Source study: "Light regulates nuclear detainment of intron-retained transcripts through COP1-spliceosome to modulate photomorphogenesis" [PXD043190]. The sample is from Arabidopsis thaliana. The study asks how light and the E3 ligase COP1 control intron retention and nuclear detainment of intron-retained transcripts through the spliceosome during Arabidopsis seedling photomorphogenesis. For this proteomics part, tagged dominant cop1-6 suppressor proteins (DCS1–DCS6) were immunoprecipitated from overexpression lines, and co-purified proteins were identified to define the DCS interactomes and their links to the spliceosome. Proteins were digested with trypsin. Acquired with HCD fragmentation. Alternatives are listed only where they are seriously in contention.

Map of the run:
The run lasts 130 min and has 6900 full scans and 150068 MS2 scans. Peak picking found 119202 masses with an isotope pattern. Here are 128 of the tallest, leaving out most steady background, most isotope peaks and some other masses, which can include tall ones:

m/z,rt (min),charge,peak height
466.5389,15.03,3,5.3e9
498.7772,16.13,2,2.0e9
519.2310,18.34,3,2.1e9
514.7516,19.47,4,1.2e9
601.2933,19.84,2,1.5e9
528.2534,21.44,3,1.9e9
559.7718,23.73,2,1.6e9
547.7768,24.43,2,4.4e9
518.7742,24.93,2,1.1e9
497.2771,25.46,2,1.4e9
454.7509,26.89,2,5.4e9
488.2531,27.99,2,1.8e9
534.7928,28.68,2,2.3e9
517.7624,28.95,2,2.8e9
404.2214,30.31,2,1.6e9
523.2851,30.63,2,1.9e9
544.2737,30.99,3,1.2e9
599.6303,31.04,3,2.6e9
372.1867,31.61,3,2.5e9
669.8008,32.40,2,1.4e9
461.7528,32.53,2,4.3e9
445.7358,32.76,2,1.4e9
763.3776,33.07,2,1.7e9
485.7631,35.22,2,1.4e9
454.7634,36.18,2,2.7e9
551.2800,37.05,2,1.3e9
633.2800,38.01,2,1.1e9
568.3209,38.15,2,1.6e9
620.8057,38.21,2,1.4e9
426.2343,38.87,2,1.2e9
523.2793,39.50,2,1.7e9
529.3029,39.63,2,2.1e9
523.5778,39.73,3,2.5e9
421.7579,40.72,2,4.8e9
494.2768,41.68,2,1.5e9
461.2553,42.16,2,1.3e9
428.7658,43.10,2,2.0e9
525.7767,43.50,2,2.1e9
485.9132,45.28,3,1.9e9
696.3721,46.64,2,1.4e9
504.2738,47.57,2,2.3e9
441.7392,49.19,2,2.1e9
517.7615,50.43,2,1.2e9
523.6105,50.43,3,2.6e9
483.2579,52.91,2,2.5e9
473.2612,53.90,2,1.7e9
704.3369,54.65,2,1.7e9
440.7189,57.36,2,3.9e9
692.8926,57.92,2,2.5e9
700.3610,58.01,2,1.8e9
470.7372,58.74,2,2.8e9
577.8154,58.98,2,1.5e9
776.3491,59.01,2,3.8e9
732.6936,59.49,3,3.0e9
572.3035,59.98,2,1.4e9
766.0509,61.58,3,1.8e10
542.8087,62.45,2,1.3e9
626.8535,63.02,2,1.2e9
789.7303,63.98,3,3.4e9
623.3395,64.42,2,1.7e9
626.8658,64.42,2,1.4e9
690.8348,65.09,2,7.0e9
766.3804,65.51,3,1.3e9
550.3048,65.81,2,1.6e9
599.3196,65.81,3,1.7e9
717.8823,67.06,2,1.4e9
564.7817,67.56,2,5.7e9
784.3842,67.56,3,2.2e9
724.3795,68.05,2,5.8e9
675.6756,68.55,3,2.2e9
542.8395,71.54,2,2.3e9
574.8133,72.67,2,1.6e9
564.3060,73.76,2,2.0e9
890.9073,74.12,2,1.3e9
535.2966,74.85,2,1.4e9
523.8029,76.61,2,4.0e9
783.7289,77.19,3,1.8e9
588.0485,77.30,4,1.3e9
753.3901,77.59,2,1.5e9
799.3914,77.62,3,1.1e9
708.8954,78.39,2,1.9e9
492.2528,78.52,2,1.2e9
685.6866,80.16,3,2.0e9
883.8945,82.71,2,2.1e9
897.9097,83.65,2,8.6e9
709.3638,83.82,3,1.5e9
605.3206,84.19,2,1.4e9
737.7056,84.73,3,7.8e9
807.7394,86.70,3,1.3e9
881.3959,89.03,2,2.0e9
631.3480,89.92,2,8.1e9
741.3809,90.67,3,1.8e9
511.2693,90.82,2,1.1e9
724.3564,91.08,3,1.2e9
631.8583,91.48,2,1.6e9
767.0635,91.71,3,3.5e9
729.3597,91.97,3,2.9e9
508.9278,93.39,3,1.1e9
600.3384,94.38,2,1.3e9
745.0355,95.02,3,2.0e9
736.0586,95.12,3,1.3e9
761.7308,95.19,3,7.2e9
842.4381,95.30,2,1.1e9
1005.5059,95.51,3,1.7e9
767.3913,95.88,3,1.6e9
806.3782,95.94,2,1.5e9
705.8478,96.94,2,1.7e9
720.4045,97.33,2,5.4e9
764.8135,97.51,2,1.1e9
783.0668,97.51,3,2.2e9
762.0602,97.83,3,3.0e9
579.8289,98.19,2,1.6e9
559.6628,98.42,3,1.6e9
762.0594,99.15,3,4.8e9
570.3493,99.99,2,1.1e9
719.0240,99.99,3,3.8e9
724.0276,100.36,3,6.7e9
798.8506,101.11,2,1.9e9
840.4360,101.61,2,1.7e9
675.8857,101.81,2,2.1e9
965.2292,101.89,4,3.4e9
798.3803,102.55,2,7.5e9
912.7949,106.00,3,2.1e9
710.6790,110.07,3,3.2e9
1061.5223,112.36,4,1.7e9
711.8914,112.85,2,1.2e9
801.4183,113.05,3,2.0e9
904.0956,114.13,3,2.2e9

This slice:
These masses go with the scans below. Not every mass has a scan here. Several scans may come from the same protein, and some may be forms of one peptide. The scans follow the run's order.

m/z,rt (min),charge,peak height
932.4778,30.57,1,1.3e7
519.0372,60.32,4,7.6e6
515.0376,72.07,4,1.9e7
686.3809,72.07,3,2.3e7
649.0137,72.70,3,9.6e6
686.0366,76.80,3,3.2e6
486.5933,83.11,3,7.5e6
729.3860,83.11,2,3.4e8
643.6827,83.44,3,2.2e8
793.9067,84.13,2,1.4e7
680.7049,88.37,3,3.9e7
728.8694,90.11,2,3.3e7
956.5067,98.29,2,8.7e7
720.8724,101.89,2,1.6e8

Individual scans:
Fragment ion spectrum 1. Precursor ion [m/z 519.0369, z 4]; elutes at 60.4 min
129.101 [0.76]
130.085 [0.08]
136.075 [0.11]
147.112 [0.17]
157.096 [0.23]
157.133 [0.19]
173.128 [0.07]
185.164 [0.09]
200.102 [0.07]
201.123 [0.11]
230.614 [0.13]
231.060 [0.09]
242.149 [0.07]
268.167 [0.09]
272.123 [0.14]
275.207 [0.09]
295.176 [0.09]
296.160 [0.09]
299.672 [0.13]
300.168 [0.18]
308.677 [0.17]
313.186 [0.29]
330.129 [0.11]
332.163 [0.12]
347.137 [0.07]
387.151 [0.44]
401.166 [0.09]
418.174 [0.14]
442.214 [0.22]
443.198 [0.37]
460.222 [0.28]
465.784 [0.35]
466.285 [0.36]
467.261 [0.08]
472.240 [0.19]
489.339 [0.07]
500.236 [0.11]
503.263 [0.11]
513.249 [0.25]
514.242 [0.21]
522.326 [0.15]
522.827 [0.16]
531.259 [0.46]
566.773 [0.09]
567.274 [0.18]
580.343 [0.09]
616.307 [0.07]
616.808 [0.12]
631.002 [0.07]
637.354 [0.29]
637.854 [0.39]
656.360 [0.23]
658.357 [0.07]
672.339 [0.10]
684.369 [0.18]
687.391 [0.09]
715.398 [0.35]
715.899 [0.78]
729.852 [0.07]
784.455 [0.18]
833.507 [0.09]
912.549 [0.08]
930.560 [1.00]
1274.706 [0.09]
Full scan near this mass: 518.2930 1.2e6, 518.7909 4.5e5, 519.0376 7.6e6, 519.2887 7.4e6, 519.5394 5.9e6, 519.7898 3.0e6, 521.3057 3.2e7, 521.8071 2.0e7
Identified fragments: y1 +K (147.112); y2 +K (275.207); y4 +TL (489.339); y7 +SKE (833.507); y8 +P (930.560); y8(2+) (465.784); y9(2+) +I (522.326); y11(2+) +DD (637.354); y13(2+) +GV (715.398); b2 +QA (200.102); b3 +I (313.186); b4 +M[Oxidation] (460.222); b5 +A (531.259); y1-H2O (129.101); y1-NH3 (130.085); y8-H2O (912.549); b3-H2O (295.176); b3-NH3 (296.160); b4-H2O (442.214); b4-NH3 (443.198); b5-CH4SO (467.261); b5-H2O (513.249); b6-CH4SO (580.343); a5 (503.263); internal GV (157.096); internal DD (231.060); internal AIG (242.149); internal GVD (272.123); internal VDD (330.129); internal AIM[Oxidation] (332.163); internal GVDD (387.151); internal PSKETL (656.360); y8(2+) M+1 (466.285); y9(2+) M+1 (522.827); y11(2+) M+1 (637.854)
Possible sequences:
- QAIM[Oxidation]AIGVDDIPSKETLKK | very strong, 99%

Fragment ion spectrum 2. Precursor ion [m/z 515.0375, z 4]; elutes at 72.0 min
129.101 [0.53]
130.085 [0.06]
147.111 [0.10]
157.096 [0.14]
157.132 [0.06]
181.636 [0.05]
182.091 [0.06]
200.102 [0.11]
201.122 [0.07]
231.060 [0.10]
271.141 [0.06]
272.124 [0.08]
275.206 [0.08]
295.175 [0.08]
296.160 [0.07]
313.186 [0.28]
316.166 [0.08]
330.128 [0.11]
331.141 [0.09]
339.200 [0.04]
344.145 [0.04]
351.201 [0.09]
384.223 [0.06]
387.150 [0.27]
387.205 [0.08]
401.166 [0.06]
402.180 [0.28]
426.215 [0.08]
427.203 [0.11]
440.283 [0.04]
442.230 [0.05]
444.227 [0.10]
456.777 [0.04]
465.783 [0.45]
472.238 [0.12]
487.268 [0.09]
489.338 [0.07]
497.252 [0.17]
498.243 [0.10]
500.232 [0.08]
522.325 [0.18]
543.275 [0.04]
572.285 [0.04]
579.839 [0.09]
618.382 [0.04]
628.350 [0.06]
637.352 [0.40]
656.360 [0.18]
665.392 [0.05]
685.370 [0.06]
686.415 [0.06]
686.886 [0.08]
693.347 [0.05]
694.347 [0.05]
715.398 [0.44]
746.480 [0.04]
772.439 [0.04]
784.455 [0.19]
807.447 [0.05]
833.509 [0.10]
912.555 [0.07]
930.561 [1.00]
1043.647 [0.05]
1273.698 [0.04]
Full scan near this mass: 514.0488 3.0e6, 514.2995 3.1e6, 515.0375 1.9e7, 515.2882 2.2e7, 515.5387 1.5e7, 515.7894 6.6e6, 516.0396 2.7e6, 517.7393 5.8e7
Compared with scan 1, this peptide measures about 16.00 Da lighter. Shared peaks include that scan's y2, y4, y7, y8, y8(2+), y9(2+), y11(2+) and y13(2+). Shifted by that mass: that scan's b4 to 444.227.
Identified fragments: y1 +K (147.111); y2 +K (275.206); y4 +TL (489.338); y5 +E (618.382); y6 +K (746.480); y7 +S (833.509); y8 +P (930.561); y8(2+) (465.783); y9 +I (1043.647); y9(2+) (522.325); y10(2+) +D (579.839); y11 +D (1273.698); y11(2+) (637.352); y12(2+) +V (686.886); y13(2+) +G (715.398); b2 +QA (200.102); b3 +I (313.186); b4 +M (444.227); b6 +AI (628.350); b7 +G (685.370); y1-H2O (129.101); y1-NH3 (130.085); y8-H2O (912.555); y8-H2O(2+) (456.777); b2-H2O (182.091); b3-H2O (295.175); b3-NH3 (296.160); b4-H2O (426.215); b4-NH3 (427.203); b5-H2O (497.252); b5-NH3 (498.243); internal GV (157.096); internal DD (231.060); internal GVD (272.124); internal AIM (316.166); internal VDD (330.128); internal DDI (344.145); internal GVDD (387.150); internal AIMA (387.205); internal PSKE (442.230); internal PSKET (543.275); internal PSKETL (656.360)
Possible sequences:
- QAIMAIGVDDIPSKETLKK | very strong, 99%

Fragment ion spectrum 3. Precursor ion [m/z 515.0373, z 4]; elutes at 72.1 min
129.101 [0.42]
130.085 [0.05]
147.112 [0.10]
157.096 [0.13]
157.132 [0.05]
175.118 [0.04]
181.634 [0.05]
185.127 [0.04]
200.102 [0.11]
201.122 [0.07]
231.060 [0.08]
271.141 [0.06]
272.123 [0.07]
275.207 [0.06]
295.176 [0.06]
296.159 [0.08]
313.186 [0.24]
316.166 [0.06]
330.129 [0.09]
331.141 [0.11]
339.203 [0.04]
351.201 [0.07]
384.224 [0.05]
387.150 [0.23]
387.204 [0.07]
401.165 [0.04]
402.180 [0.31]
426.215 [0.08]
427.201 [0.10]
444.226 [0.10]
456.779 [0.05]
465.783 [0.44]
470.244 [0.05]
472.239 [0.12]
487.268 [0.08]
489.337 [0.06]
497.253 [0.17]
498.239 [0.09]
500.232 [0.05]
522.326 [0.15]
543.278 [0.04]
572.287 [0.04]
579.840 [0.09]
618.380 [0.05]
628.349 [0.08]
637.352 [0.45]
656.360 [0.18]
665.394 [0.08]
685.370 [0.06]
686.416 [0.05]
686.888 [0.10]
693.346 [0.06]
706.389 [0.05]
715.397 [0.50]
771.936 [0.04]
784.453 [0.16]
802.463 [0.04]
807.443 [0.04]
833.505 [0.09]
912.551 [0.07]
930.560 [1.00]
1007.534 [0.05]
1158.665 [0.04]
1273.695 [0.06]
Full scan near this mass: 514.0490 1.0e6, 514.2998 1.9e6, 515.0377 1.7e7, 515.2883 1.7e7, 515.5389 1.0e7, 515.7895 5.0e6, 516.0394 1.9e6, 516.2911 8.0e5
The same precursor as scan 2 and at about the same time. Shared peaks include that scan's y8, y8(2+), y9(2+), y10(2+), y11, y11(2+), y12(2+) and y13(2+).
Identified fragments: y1 +K (147.112); y2 +K (275.207); y4 +TL (489.337); y5 +E (618.380); y7 +SK (833.505); y8 +P (930.560); y8(2+) (465.783); y9(2+) +I (522.326); y10 +D (1158.665); y10(2+) (579.840); y11 +D (1273.695); y11(2+) (637.352); y12(2+) +V (686.888); y13(2+) +G (715.397); y14(2+) +I (771.936); b2 +QA (200.102); b3 +I (313.186); b4 +M (444.226); b6 +AI (628.349); b7 +G (685.370); y1-H2O (129.101); y1-NH3 (130.085); y8-H2O (912.551); y8-H2O(2+) (456.779); y13-H2O(2+) (706.389); b3-H2O (295.176); b3-NH3 (296.159); b4-H2O (426.215); b4-NH3 (427.201); b5-H2O (497.253); b5-NH3 (498.239); internal GV (157.096); internal AI-CO (157.132); internal AI (185.127); internal DD (231.060); internal GVD (272.123); internal AIM (316.166); internal VDD (330.129); internal GVDD (387.150); internal AIMA (387.204); internal PSKET (543.278); internal PSKETL (656.360)
Possible sequences:
- QAIMAIGVDDIPSKETLKK | very strong, 99%

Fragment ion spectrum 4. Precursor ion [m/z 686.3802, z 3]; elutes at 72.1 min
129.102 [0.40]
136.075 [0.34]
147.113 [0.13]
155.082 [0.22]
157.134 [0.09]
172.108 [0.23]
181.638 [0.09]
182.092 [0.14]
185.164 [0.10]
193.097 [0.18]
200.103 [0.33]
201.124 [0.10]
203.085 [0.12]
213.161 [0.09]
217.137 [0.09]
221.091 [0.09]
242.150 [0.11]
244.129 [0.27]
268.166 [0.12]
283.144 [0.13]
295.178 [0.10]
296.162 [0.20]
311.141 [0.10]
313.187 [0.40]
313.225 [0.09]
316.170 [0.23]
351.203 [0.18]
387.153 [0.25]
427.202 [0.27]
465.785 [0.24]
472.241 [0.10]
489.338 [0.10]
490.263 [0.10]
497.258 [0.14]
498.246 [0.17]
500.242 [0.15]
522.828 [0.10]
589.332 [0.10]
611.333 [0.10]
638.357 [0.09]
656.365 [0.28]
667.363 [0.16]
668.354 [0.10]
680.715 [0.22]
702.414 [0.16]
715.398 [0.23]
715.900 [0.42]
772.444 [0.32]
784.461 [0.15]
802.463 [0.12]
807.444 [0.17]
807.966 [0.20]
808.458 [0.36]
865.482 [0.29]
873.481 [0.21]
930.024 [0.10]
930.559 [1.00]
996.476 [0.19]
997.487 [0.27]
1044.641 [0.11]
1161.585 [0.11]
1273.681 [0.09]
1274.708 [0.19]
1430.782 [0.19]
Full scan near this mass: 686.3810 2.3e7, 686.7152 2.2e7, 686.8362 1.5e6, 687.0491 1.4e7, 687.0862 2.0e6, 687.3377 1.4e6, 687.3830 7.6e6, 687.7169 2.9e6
Same neutral mass as scan 3, at another charge and at about the same time. The peaks in common include scan 3's b2, b3, y1, y4, y8, y8(2+), y11 and y13(2+).
Identified fragments: y1 +K (147.113); y4 +TLK (489.338); y8 (930.559); y8(2+) (465.785); y11 +DDI (1273.681); y13(2+) +GV (715.398); b2 +QA (200.103); b3 +I (313.187); y1-H2O (129.102); b2-H2O (182.092); b3-H2O (295.178); b3-NH3 (296.162); b4-NH3 (427.202); b5-H2O (497.258); b5-NH3 (498.246); b7-H2O (667.363); b7-NH3 (668.354); b10-H2O (996.476); a2 (172.108); precursor-NH3(3+) (680.715); internal AIG (242.150); internal AIM (316.170); internal GVDD (387.153); internal PSKETL (656.365)
Possible sequences:
- QAIMAIGVDDIPSKETLKK | strong, 90%

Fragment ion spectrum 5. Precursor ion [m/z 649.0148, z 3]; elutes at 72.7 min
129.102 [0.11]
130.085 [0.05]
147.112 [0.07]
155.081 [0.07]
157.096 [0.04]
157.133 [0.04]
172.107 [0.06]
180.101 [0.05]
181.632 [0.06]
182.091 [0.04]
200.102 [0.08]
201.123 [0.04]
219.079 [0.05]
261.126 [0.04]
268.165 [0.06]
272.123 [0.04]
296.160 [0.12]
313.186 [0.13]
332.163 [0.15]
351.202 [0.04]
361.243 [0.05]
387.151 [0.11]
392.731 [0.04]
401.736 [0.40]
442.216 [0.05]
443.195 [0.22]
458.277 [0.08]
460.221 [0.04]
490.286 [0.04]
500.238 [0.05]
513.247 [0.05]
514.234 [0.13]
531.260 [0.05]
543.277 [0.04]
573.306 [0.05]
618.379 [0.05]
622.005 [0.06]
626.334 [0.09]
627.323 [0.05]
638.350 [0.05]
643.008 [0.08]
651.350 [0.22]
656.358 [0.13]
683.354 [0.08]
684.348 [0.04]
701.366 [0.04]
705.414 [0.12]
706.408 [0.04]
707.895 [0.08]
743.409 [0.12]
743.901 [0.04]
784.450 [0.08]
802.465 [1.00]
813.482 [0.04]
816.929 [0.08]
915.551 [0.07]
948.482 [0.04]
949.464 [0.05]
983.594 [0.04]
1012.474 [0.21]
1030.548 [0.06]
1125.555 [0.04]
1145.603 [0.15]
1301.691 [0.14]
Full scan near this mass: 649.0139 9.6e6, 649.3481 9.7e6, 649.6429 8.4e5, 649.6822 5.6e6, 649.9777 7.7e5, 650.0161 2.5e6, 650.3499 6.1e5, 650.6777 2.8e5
Compared with scan 1, the neutral mass is about 128.10 Da lighter. The peaks in common include that scan's b2, b3, b4, b5 and y1. Moved by the same mass, divided by the ion's charge: that scan's y4 to 361.243 (y3 here), y7 to 705.414 (y6 here), y8 to 802.465 (y7 here), y8(2+) to 401.736 (y7(2+) here), y9(2+) to 458.277 (y8(2+) here).
Identified fragments: y1 +K (147.112); y3 +TL (361.243); y4 +E (490.286); y5 +K (618.379); y6 +S (705.414); y7 +P (802.465); y7(2+) (401.736); y8 +I (915.551); y8(2+) (458.277); y10 +DD (1145.603); y10(2+) (573.306); y12 +GV (1301.691); y12(2+) (651.350); y13(2+) +I (707.895); y14(2+) +A (743.409); y15(2+) +M[Oxidation] (816.929); b2 +QA (200.102); b3 +I (313.186); b4 +M[Oxidation] (460.221); b5 +A (531.260); b7 +IG (701.366); y1-H2O (129.102); y1-NH3 (130.085); y7-H2O (784.450); y7-H2O(2+) (392.731); b2-H2O (182.091); b3-NH3 (296.160); b4-H2O (442.216); b4-NH3 (443.195); b5-H2O (513.247); b5-NH3 (514.234); b6-H2O (626.334); b6-NH3 (627.323); b7-H2O (683.354); b10-H2O (1012.474); b11-H2O (1125.555); a2 (172.107); precursor-H2O(3+) (643.008); internal GV (157.096); internal M[Oxidation]A (219.079); internal IM[Oxidation] (261.126); internal GVD (272.123); internal AIM[Oxidation] (332.163); internal GVDD (387.151); internal PSKET (543.277); internal PSKETL (656.358)
Possible sequences:
- QAIM[Oxidation]AIGVDDIPSKETLK | very strong, 99%

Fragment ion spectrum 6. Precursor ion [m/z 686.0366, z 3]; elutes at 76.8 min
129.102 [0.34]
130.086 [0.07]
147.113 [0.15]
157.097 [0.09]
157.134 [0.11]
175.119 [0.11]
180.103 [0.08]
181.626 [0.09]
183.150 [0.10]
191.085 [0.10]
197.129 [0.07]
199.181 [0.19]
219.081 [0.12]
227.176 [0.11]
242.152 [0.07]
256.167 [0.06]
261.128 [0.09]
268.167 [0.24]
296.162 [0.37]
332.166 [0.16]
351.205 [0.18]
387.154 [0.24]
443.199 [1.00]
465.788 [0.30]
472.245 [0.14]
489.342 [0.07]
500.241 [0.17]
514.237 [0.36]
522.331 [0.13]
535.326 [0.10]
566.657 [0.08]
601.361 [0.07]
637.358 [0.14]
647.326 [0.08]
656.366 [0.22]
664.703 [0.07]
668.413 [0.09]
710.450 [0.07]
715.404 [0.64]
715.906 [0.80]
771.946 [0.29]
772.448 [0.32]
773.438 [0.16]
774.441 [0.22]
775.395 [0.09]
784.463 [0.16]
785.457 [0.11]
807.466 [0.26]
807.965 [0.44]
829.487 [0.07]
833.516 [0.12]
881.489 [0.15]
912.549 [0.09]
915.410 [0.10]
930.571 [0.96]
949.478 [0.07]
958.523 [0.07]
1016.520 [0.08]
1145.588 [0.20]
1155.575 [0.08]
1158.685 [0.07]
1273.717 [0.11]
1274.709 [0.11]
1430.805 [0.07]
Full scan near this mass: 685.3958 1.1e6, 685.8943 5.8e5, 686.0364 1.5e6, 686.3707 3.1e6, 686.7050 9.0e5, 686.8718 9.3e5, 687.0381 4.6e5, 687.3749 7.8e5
Against scan 1, this peptide measures about 17.03 Da lighter. The peaks in common include scan 1's y1, y4, y7, y8, y8(2+), y9(2+), y11(2+) and y13(2+). Moved by the same mass: that scan's b3 to 296.162, b4 to 443.199, b5 to 514.237.
Identified fragments: y1 +K (147.113); y4 +TLK (489.342); y7 +SKE (833.516); y8 +P (930.571); y8(2+) (465.788); y9(2+) +I (522.331); y10 +D (1158.685); y11 +D (1273.717); y11(2+) (637.358); y13(2+) +GV (715.404); y14(2+) +I (771.946); y15(2+) +A (807.466); b3 +[Gln->pyro-Glu]-QAI (296.162); b4 +M[Oxidation] (443.199); b5 +A (514.237); y1-H2O (129.102); y1-NH3 (130.086); y5-NH3 (601.361); b15-H2O(2+) (775.395); a3 (268.167); internal GV (157.097); internal M[Oxidation]A-CO (191.085); internal M[Oxidation]A (219.081); internal AIG (242.152); internal IM[Oxidation] (261.128); internal AIM[Oxidation] (332.166); internal GVDD (387.154); internal PSKETL (656.366); y13(2+) M+1 (715.906); y14(2+) M+1 (772.448); y15(2+) M+1 (807.965)
Possible sequences:
- [Gln->pyro-Glu]-QAIM[Oxidation]AIGVDDIPSKETLKK | very strong, 99%

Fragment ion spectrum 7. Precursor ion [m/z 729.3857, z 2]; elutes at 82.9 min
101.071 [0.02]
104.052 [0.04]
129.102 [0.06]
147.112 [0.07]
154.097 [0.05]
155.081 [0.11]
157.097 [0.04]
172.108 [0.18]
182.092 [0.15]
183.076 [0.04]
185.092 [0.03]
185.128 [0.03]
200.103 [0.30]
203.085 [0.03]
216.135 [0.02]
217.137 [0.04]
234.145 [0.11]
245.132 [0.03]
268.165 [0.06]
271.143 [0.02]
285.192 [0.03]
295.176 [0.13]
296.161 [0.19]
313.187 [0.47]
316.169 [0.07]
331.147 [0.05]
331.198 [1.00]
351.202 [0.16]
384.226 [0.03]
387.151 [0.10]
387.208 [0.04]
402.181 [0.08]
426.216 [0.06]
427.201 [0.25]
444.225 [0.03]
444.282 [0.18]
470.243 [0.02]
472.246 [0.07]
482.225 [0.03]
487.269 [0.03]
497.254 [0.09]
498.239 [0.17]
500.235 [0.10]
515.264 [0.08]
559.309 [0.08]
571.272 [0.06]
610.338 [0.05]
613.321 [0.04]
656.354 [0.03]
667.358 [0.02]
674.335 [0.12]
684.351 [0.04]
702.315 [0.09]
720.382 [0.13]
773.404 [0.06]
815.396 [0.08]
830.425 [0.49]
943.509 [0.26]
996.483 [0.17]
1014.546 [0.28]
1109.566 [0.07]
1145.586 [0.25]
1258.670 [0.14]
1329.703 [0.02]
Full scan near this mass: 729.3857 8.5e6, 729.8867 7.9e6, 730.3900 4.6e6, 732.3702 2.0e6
Compared with scan 4, the neutral mass is about 599.36 Da lighter. Shared peaks include scan 4's b2, b3 and y1. Moved by the same mass: that scan's y8 to 331.198 (y3 here), y11 to 674.335 (y6 here).
Identified fragments: y1 +K (147.112); y2 +S (234.145); y3 +P (331.198); y4 +I (444.282); y5 +D (559.309); y6 +D (674.335); y7 +V (773.404); y7(2+) (387.208); y8 +G (830.425); y9 +I (943.509); y10 +A (1014.546); y11 +M (1145.586); y12 +I (1258.670); y13 +A (1329.703); b2 +QA (200.103); b3 +I (313.187); b4 +M (444.225); b5 +A (515.264); y1-H2O (129.102); y2-H2O (216.135); y13-H2O(2+) (656.354); b2-H2O (182.092); b2-NH3 (183.076); b3-H2O (295.176); b3-NH3 (296.161); b4-H2O (426.216); b4-NH3 (427.201); b5-H2O (497.254); b5-NH3 (498.239); b6-H2O (610.338); b7-H2O (667.358); b10-H2O (996.483); b11-H2O (1109.566); a1 (101.071); a2 (172.108); a3 (285.192); a5 (487.269); precursor-H2O(2+) (720.382); internal GV (157.097); internal PS (185.092); internal AI (185.128); internal MA (203.085); internal IM-CO (217.137); internal IM (245.132); internal AIM (316.169); internal GVDD (387.151); imm(M) (104.052)
Possible sequences:
- QAIMAIGVDDIPSK | very strong, 99%

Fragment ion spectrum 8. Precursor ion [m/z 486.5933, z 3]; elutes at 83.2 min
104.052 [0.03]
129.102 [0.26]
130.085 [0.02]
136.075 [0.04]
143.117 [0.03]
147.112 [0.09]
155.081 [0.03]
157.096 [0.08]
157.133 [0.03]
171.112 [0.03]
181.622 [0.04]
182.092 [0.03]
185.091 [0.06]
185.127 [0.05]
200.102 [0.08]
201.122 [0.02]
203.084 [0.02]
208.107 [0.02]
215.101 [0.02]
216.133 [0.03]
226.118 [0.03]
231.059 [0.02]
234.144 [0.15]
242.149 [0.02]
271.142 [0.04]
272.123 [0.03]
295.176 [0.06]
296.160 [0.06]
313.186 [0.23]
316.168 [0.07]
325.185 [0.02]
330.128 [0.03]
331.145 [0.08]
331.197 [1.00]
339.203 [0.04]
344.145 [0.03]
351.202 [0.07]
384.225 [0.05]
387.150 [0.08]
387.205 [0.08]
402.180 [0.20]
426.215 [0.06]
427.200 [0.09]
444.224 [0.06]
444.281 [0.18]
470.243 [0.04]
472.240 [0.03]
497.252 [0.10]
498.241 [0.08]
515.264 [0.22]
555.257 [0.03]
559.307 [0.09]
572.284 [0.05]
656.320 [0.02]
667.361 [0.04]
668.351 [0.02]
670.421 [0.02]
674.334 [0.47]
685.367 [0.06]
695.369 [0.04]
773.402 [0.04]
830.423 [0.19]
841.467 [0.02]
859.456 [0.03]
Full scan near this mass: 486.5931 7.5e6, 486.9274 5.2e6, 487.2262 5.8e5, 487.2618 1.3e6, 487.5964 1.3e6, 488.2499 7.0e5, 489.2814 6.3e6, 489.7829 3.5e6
Same neutral mass as scan 7, in a different charge state and at about the same time. Recurring here: scan 7's y2, y3, y4, y5, y6, y7, y7(2+) and y8.
Identified fragments: y1 +K (147.112); y2 +S (234.144); y3 +P (331.197); y4 +I (444.281); y5 +D (559.307); y6 +D (674.334); y7 +V (773.402); y7(2+) (387.205); y8 +G (830.423); b2 +QA (200.102); b3 +I (313.186); b4 +M (444.224); b5 +A (515.264); b7 +IG (685.367); y1-H2O (129.102); y1-NH3 (130.085); y2-H2O (216.133); y3-H2O(2+) (157.096); y6-H2O (656.320); b2-H2O (182.092); b3-H2O (295.176); b3-NH3 (296.160); b4-H2O (426.215); b4-NH3 (427.200); b5-H2O (497.252); b5-NH3 (498.241); b7-H2O (667.361); internal IG-CO (143.117); internal AI-CO (157.133); internal IG (171.112); internal PS (185.091); internal AI (185.127); internal MA (203.084); internal VD (215.101); internal DD (231.059); internal AIG (242.149); internal GVD (272.123); internal AIM (316.168); internal VDD (330.128); internal DDI (344.145); internal GVDD (387.150); imm(M) (104.052)
Possible sequences:
- QAIMAIGVDDIPSK | very strong, 99%

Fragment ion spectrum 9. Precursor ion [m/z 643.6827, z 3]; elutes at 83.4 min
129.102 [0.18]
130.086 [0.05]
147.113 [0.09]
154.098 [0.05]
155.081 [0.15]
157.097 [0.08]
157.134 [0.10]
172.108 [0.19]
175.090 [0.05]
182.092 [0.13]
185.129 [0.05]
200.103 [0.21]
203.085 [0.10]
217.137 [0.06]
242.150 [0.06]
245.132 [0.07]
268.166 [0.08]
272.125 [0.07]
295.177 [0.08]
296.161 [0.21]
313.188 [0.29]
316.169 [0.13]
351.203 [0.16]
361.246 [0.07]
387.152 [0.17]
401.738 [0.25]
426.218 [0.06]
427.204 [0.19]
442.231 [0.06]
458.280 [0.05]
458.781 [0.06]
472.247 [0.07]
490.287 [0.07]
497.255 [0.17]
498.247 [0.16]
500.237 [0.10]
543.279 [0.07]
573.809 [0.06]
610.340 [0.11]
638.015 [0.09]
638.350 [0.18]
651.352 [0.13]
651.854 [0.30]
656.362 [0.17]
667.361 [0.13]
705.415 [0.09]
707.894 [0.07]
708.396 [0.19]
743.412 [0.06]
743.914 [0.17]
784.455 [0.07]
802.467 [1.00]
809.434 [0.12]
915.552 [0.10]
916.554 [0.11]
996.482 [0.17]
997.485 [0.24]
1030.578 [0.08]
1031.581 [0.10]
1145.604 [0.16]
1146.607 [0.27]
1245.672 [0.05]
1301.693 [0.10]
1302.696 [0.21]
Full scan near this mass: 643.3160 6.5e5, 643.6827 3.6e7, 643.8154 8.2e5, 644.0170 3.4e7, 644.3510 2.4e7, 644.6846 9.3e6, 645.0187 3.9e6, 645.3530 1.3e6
Compared with scan 5, this peptide measures about 16.00 Da lighter. Shared peaks include scan 5's y7(2+), y8, y8(2+), y10, y12, y12(2+), y13(2+) and y14(2+).
Identified fragments: y1 +K (147.113); y3 +TL (361.246); y4 +E (490.287); y6 +SK (705.415); y7 +P (802.467); y7(2+) (401.738); y8 +I (915.552); y8(2+) (458.280); y9 +D (1030.578); y10 +D (1145.604); y12 +GV (1301.693); y12(2+) (651.352); y13(2+) +I (707.894); y14(2+) +A (743.412); b2 +QA (200.103); b3 +I (313.188); y1-H2O (129.102); y1-NH3 (130.086); y7-H2O (784.455); b2-H2O (182.092); b3-H2O (295.177); b3-NH3 (296.161); b4-H2O (426.218); b4-NH3 (427.204); b5-H2O (497.255); b6-H2O (610.340); b7-H2O (667.361); b10-H2O (996.482); a2 (172.108); precursor-NH3(3+) (638.015); internal GV (157.097); internal AI-CO (157.134); internal MA-CO (175.090); internal AI (185.129); internal MA (203.085); internal IM-CO (217.137); internal AIG (242.150); internal IM (245.132); internal GVD (272.125); internal AIM (316.169); internal GVDD (387.152); internal PSKE (442.231); internal PSKET (543.279); internal PSKETL (656.362); y8(2+) M+1 (458.781); precursor-NH3(3+) M+1 (638.350); y8 M+1 (916.554)
Possible sequences:
- QAIMAIGVDDIPSKETLK | very strong, 99%

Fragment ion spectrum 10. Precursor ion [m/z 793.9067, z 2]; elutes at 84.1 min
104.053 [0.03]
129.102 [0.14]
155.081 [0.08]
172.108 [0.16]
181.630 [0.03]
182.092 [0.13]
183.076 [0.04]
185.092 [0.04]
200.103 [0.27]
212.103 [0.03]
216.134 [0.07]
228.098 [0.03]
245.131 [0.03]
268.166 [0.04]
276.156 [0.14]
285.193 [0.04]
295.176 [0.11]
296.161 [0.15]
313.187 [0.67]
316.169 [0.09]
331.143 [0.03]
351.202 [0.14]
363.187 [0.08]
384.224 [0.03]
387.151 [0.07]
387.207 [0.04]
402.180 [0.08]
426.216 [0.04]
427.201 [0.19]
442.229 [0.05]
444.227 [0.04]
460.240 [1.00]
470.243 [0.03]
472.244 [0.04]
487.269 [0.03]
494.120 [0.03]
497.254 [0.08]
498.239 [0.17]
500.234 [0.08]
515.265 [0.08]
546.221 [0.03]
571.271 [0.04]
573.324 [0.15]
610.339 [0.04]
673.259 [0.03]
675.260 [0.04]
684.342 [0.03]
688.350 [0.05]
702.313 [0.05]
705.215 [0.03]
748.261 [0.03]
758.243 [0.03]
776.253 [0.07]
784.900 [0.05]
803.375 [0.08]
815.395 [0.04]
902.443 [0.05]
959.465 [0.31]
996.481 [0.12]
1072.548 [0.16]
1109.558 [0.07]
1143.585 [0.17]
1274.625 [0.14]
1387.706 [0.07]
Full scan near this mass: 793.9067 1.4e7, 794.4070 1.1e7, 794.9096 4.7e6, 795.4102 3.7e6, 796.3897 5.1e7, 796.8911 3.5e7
Compared with scan 8, the neutral mass is about 129.04 Da heavier. The peaks in common include that scan's b2, b3, b4 and b5. Moved by the same mass: that scan's y1 to 276.156 (y2 here), y2 to 363.187 (y3 here), y3 to 460.240 (y4 here), y4 to 573.324 (y5 here), y5 to 688.350 (y6 here).
Identified fragments: y2 +KE (276.156); y3 +S (363.187); y4 +P (460.240); y5 +I (573.324); y6 +D (688.350); y7 +D (803.375); y8 +V (902.443); y9 +G (959.465); y10 +I (1072.548); y11 +A (1143.585); y12 +M (1274.625); y13 +I (1387.706); b2 +QA (200.103); b3 +I (313.187); b4 +M (444.227); b5 +A (515.265); y4-H2O (442.229); b2-H2O (182.092); b2-NH3 (183.076); b3-H2O (295.176); b3-NH3 (296.161); b4-H2O (426.216); b4-NH3 (427.201); b5-H2O (497.254); b5-NH3 (498.239); b6-H2O (610.339); b10-H2O (996.481); b11-H2O (1109.558); a2 (172.108); a3 (285.193); a5 (487.269); precursor-H2O(2+) (784.900); internal PS (185.092); internal SK (216.134); internal IM (245.131); internal AIM (316.169); internal GVDD (387.151); internal AIMA (387.207); imm(M) (104.053)
Possible sequences:
- QAIMAIGVDDIPSKE | very strong, 99%

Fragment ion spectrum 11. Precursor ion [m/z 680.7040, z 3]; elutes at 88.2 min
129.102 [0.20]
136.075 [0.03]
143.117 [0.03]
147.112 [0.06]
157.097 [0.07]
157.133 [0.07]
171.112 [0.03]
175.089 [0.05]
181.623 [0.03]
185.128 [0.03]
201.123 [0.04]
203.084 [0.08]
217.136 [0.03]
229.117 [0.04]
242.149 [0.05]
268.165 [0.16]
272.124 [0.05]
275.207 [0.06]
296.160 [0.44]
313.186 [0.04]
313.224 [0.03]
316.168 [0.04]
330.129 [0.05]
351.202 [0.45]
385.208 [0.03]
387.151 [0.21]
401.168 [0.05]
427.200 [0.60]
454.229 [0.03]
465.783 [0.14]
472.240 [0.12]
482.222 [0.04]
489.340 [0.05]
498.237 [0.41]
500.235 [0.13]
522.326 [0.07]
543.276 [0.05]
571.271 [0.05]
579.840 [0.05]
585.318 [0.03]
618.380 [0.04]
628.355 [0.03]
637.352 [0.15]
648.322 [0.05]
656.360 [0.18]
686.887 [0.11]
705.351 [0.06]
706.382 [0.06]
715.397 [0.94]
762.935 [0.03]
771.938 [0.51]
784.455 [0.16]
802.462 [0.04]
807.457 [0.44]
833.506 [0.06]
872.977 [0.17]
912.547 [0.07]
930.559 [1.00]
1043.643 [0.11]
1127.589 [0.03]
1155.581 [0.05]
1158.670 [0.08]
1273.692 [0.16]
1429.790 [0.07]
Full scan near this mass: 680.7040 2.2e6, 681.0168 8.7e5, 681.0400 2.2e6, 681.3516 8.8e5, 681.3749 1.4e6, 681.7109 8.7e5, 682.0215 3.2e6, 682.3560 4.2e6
Compared with scan 6, the neutral mass is about 16.00 Da lighter. Recurring here: scan 6's y8(2+), y9(2+), y10, y11, y11(2+), y13(2+), y14(2+) and y15(2+). Moved by the same mass: that scan's b4 to 427.200, b5 to 498.237.
Identified fragments: y1 +K (147.112); y2 +K (275.207); y4 +TL (489.340); y5 +E (618.380); y7 +SK (833.506); y8 +P (930.559); y8(2+) (465.783); y9 +I (1043.643); y9(2+) (522.326); y10 +D (1158.670); y10(2+) (579.840); y11 +D (1273.692); y11(2+) (637.352); y12(2+) +V (686.887); y13 +G (1429.790); y13(2+) (715.397); y14(2+) +I (771.938); y15(2+) +A (807.457); y16(2+) +M (872.977); b3 +[Gln->pyro-Glu]-QAI (296.160); b4 +M (427.200); b5 +A (498.237); y1-H2O (129.102); y8-H2O (912.547); y14-H2O(2+) (762.935); a3 (268.165); internal IG-CO (143.117); internal GV (157.097); internal AI-CO (157.133); internal IG (171.112); internal MA-CO (175.089); internal AI (185.128); internal DI-CO (201.123); internal MA (203.084); internal DI (229.117); internal AIG (242.149); internal GVD (272.124); internal PSK (313.186); internal AIM (316.168); internal VDD (330.129); internal IGVD (385.208); internal GVDD (387.151); internal PSKET (543.276); internal PSKETL (656.360)
Possible sequences:
- [Gln->pyro-Glu]-QAIMAIGVDDIPSKETLKK | very strong, 99%

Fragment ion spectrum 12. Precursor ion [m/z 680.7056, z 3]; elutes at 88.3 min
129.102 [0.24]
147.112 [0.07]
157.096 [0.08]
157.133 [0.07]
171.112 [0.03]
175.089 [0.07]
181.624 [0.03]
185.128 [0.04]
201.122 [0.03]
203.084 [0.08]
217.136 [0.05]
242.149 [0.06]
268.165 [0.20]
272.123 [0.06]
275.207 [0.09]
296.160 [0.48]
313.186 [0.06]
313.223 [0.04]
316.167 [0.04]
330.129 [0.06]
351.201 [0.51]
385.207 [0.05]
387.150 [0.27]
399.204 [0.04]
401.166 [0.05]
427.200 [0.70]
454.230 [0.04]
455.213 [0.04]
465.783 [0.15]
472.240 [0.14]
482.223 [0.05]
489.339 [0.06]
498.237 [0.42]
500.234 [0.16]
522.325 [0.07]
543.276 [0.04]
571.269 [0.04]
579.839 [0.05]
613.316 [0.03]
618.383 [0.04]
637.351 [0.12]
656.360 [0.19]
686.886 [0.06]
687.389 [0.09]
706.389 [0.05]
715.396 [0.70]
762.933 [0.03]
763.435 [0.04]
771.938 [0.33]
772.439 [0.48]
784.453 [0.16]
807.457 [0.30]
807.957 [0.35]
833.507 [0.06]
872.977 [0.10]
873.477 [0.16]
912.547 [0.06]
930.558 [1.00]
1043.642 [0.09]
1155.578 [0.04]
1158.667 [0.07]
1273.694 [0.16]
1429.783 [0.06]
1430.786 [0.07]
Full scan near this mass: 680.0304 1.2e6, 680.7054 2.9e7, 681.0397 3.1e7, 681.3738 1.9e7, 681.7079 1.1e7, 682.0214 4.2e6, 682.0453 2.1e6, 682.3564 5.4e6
The same precursor as scan 11 and at about the same time. Recurring here: scan 11's y11, y11(2+), y12(2+), y13, y13(2+), y14(2+), y15(2+) and y16(2+).
Identified fragments: y1 +K (147.112); y2 +K (275.207); y4 +TL (489.339); y5 +E (618.383); y7 +SK (833.507); y8 +P (930.558); y8(2+) (465.783); y9 +I (1043.642); y9(2+) (522.325); y10 +D (1158.667); y10(2+) (579.839); y11 +D (1273.694); y11(2+) (637.351); y12(2+) +V (686.886); y13 +G (1429.783); y13(2+) (715.396); y14(2+) +I (771.938); y15(2+) +A (807.457); y16(2+) +M (872.977); b3 +[Gln->pyro-Glu]-QAI (296.160); b4 +M (427.200); b5 +A (498.237); y1-H2O (129.102); y8-H2O (912.547); y13-H2O(2+) (706.389); y14-H2O(2+) (762.933); a3 (268.165); a4 (399.204); internal GV (157.096); internal AI-CO (157.133); internal IG (171.112); internal MA-CO (175.089); internal AI (185.128); internal MA (203.084); internal AIG (242.149); internal GVD (272.123); internal PSK (313.186); internal AIM (316.167); internal VDD (330.129); internal IGVD (385.207); internal GVDD (387.150); internal PSKET (543.276); internal PSKETL (656.360); y12(2+) M+1 (687.389); y14-H2O(2+) M+1 (763.435); y14(2+) M+1 (772.439); y15(2+) M+1 (807.957); y16(2+) M+1 (873.477); y13 M+1 (1430.786)
Possible sequences:
- [Gln->pyro-Glu]-QAIMAIGVDDIPSKETLKK | very strong, 99%

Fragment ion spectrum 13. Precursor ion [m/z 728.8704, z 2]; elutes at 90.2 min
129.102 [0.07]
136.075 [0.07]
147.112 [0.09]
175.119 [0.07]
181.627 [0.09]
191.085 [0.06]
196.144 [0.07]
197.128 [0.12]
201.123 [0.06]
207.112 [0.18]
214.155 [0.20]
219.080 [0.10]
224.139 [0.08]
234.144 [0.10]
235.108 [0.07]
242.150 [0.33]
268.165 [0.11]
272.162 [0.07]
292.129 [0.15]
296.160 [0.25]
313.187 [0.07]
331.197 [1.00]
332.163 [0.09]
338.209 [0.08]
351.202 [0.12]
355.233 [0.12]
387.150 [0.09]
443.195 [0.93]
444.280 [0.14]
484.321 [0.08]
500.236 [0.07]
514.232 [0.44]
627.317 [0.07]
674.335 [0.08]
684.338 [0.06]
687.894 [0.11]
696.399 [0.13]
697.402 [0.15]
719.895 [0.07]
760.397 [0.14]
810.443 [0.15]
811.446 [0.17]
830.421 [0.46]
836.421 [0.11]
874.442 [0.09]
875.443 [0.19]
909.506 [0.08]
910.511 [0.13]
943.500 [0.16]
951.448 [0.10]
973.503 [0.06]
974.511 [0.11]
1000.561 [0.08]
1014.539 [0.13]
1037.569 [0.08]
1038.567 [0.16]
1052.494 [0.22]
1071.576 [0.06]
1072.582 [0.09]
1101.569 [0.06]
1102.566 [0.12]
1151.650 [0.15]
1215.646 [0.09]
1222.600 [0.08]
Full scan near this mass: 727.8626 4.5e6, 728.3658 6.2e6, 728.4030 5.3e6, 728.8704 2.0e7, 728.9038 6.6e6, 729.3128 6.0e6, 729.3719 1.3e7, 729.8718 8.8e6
Compared with scan 6, this peptide measures about 599.36 Da lighter. Recurring here: that scan's b3, b4, b5 and y1.
Identified fragments: y1 +K (147.112); y2 +S (234.144); y3 +P (331.197); y4 +I (444.280); y6 +DD (674.335); y8 +GV (830.421); y9 +I (943.500); y10 +A (1014.539); b3 +[Gln->pyro-Glu]-QAI (296.160); b4 +M[Oxidation] (443.195); b5 +A (514.232); b6 +I (627.317); b7 +G (684.338); y1-H2O (129.102); y3-H2O (313.187); a3 (268.165); internal M[Oxidation]A-CO (191.085); internal M[Oxidation]A (219.080); internal AIG (242.150); internal AIM[Oxidation] (332.163); internal GVDD (387.150)
Possible sequences:
- [Gln->pyro-Glu]-QAIM[Oxidation]AIGVDDIPSK | very strong, 99%

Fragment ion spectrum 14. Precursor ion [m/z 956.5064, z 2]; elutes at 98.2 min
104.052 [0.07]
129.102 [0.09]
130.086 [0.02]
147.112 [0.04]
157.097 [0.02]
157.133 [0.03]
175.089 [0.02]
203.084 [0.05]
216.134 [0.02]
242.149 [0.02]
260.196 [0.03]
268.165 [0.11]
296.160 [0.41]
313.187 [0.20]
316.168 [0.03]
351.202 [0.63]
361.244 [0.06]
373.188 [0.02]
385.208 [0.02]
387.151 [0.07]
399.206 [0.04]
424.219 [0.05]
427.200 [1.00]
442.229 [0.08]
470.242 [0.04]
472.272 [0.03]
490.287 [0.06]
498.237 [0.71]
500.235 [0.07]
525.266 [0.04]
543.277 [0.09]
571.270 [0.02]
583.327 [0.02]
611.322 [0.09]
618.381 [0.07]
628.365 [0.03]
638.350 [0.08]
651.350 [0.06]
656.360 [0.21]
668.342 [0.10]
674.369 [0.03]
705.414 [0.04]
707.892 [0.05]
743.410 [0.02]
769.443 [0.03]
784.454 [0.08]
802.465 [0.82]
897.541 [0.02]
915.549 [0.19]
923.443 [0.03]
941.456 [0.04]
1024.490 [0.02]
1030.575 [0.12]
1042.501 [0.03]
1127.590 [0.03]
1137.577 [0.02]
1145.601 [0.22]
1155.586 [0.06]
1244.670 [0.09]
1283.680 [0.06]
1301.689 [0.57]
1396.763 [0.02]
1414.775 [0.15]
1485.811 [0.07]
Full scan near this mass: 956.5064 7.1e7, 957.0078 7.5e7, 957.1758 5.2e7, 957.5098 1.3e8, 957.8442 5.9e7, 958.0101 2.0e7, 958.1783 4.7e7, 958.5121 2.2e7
Relative to scan 9, this peptide measures about 17.03 Da lighter. Shared peaks include scan 9's y7, y8, y9, y10, y12, y12(2+), y13(2+) and y14(2+). Shifted by that mass: scan 9's b3 to 296.160.
Identified fragments: y1 +K (147.112); y2 +L (260.196); y3 +T (361.244); y4 +E (490.287); y5 +K (618.381); y6 +S (705.414); y7 +P (802.465); y8 +I (915.549); y9 +D (1030.575); y10 +D (1145.601); y11 +V (1244.670); y12 +G (1301.689); y12(2+) (651.350); y13 +I (1414.775); y13(2+) (707.892); y14 +A (1485.811); y14(2+) (743.410); b3 +[Gln->pyro-Glu]-QAI (296.160); b4 +M (427.200); b5 +A (498.237); b6 +I (611.322); b7 +G (668.342); y1-H2O (129.102); y1-NH3 (130.086); y4-H2O (472.272); y7-H2O (784.454); y8-H2O (897.541); y10-H2O (1127.590); y12-H2O (1283.680); y13-H2O (1396.763); a3 (268.165); a4 (399.206); a5 (470.242); a6 (583.327); internal GV (157.097); internal MA-CO (175.089); internal MA (203.084); internal SK (216.134); internal AIG (242.149); internal PSK (313.187); internal AIM (316.168); internal MAIG (373.188); internal IGVD (385.208); internal GVDD (387.151); internal PSKE (442.229); internal PSKET (543.277); internal PSKETL (656.360); imm(M) (104.052)
Possible sequences:
- [Gln->pyro-Glu]-QAIMAIGVDDIPSKETLK | very strong, 99%

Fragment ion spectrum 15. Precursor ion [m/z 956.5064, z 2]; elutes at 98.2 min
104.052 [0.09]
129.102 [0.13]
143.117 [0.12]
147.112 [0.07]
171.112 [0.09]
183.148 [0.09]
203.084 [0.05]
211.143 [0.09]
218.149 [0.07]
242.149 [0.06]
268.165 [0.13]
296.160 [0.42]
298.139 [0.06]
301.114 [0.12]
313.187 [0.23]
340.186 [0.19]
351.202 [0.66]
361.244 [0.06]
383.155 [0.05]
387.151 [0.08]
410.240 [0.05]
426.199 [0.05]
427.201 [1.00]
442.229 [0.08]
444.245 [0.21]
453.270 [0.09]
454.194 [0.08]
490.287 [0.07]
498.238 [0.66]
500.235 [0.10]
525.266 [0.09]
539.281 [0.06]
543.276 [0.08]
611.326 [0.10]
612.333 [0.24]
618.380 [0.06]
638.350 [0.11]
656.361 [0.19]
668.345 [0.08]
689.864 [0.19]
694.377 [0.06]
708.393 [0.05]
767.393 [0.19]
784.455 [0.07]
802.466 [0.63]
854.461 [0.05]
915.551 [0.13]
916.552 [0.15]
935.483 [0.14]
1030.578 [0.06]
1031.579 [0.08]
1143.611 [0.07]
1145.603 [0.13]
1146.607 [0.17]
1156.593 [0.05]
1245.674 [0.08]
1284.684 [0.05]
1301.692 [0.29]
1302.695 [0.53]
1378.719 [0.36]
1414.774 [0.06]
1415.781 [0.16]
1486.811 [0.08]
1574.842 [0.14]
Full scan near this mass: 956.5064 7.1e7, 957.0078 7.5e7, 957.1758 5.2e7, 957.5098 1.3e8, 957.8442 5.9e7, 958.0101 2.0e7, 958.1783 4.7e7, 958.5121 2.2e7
The same precursor as scan 14 and at about the same time. Shared peaks include that scan's y4, y5, y7, y8, y9, y10, y12 and y13.
Identified fragments: y1 +K (147.112); y3 +TL (361.244); y4 +E (490.287); y5 +K (618.380); y7 +PS (802.466); y8 +I (915.551); y9 +D (1030.578); y10 +D (1145.603); y12 +GV (1301.692); y13 +I (1414.774); b3 +[Gln->pyro-Glu]-QAI (296.160); b4 +M (427.201); b5 +A (498.238); b6 +I (611.326); b7 +G (668.345); y1-H2O (129.102); y7-H2O (784.455); a3 (268.165); internal IP-CO (183.148); internal MA (203.084); internal IP (211.143); internal PSK (313.187); internal GVDD (387.151); internal PSKE (442.229); internal PSKET (543.276); internal PSKETL (656.361); imm(M) (104.052); y8 M+1 (916.552); y10 M+1 (1146.607)
Possible sequences:
- [Gln->pyro-Glu]-QAIMAIGVDDIPSKETLK | very strong, 99%
Probable second peptide in the scan: GLANDLPLELTGTPVPPSKDIEPAPEAK (3+), giving b2 (171.112); y2 (218.149); b3 (242.149); y4 (444.245); y6 (612.333); y8 (854.461); y13 (1378.719); y15 (1574.842)

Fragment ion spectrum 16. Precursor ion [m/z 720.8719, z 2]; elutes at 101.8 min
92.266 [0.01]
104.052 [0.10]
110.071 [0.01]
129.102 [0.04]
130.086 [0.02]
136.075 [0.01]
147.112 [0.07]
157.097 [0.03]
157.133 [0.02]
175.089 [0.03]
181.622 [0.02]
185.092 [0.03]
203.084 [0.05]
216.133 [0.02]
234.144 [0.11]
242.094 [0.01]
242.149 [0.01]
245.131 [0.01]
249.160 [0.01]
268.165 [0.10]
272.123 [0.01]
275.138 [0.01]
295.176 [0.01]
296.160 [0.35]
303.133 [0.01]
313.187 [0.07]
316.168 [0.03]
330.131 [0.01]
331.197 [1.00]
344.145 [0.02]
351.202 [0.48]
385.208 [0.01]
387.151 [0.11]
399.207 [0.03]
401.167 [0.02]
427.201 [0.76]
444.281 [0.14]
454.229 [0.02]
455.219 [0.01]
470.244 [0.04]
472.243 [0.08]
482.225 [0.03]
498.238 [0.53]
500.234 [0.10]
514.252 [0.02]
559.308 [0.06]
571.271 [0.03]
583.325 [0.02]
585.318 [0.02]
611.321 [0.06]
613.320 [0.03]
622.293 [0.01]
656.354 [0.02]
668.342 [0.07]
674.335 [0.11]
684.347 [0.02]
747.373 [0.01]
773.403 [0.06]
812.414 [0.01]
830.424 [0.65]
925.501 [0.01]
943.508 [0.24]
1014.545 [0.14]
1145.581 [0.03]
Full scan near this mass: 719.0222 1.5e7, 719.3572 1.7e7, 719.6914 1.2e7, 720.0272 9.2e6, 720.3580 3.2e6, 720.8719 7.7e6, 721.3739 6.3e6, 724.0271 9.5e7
Relative to scan 13, this peptide measures about 16.00 Da lighter. Shared peaks include that scan's y1, y2, y3, y4, y6, y8, y9 and y10. Moved by the same mass: that scan's b4 to 427.201, b5 to 498.238, b6 to 611.321, b7 to 668.342.
Identified fragments: y1 +K (147.112); y2 +S (234.144); y3 +P (331.197); y4 +I (444.281); y5 +D (559.308); y6 +D (674.335); y7 +V (773.403); y8 +G (830.424); y9 +I (943.508); y10 +A (1014.545); y11 +M (1145.581); b3 +[Gln->pyro-Glu]-QAI (296.160); b4 +M (427.201); b5 +A (498.238); b6 +I (611.321); b7 +G (668.342); y1-H2O (129.102); y1-NH3 (130.086); y2-H2O (216.133); y3-H2O (313.187); y8-H2O (812.414); y9-H2O (925.501); y13-H2O(2+) (656.354); a3 (268.165); a4 (399.207); a5 (470.244); a6 (583.325); internal GV (157.097); internal MA-CO (175.089); internal PS (185.092); internal MA (203.084); internal AIG (242.149); internal IM (245.131); internal GVD (272.123); internal AIM (316.168); internal VDD (330.131); internal DDI (344.145); internal IGVD (385.208); internal GVDD (387.151); imm(M) (104.052)
Possible sequences:
- [Gln->pyro-Glu]-QAIMAIGVDDIPSK | very strong, 99%

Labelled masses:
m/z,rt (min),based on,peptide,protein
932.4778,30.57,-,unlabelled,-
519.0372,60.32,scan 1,QAIM[Oxidation]AIGVDDIPSKETLKK,PGDH1
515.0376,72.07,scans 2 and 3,QAIMAIGVDDIPSKETLKK,PGDH1
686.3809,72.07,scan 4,QAIMAIGVDDIPSKETLKK,PGDH1
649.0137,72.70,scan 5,QAIM[Oxidation]AIGVDDIPSKETLK,PGDH1
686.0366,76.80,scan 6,[Gln->pyro-Glu]-QAIM[Oxidation]AIGVDDIPSKETLKK,PGDH1
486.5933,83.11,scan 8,QAIMAIGVDDIPSK,PGDH1
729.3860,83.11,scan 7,QAIMAIGVDDIPSK,PGDH1
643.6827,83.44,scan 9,QAIMAIGVDDIPSKETLK,PGDH1
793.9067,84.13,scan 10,QAIMAIGVDDIPSKE,PGDH1
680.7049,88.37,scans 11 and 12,[Gln->pyro-Glu]-QAIMAIGVDDIPSKETLKK,PGDH1
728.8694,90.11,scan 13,[Gln->pyro-Glu]-QAIM[Oxidation]AIGVDDIPSK,PGDH1
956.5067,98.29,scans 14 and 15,[Gln->pyro-Glu]-QAIMAIGVDDIPSKETLK,PGDH1
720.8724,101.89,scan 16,[Gln->pyro-Glu]-QAIMAIGVDDIPSK,PGDH1

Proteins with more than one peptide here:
- Scans 1, 2, 3, 4, 5, 6, 7, 8, 9, 10, 11, 12, 13, 14, 15 and 16: 4 peptides of D-3-phosphoglycerate dehydrogenase 1, chloroplastic (PGDH1, O49485). These scans cover residues 570-588 of its 603 residues.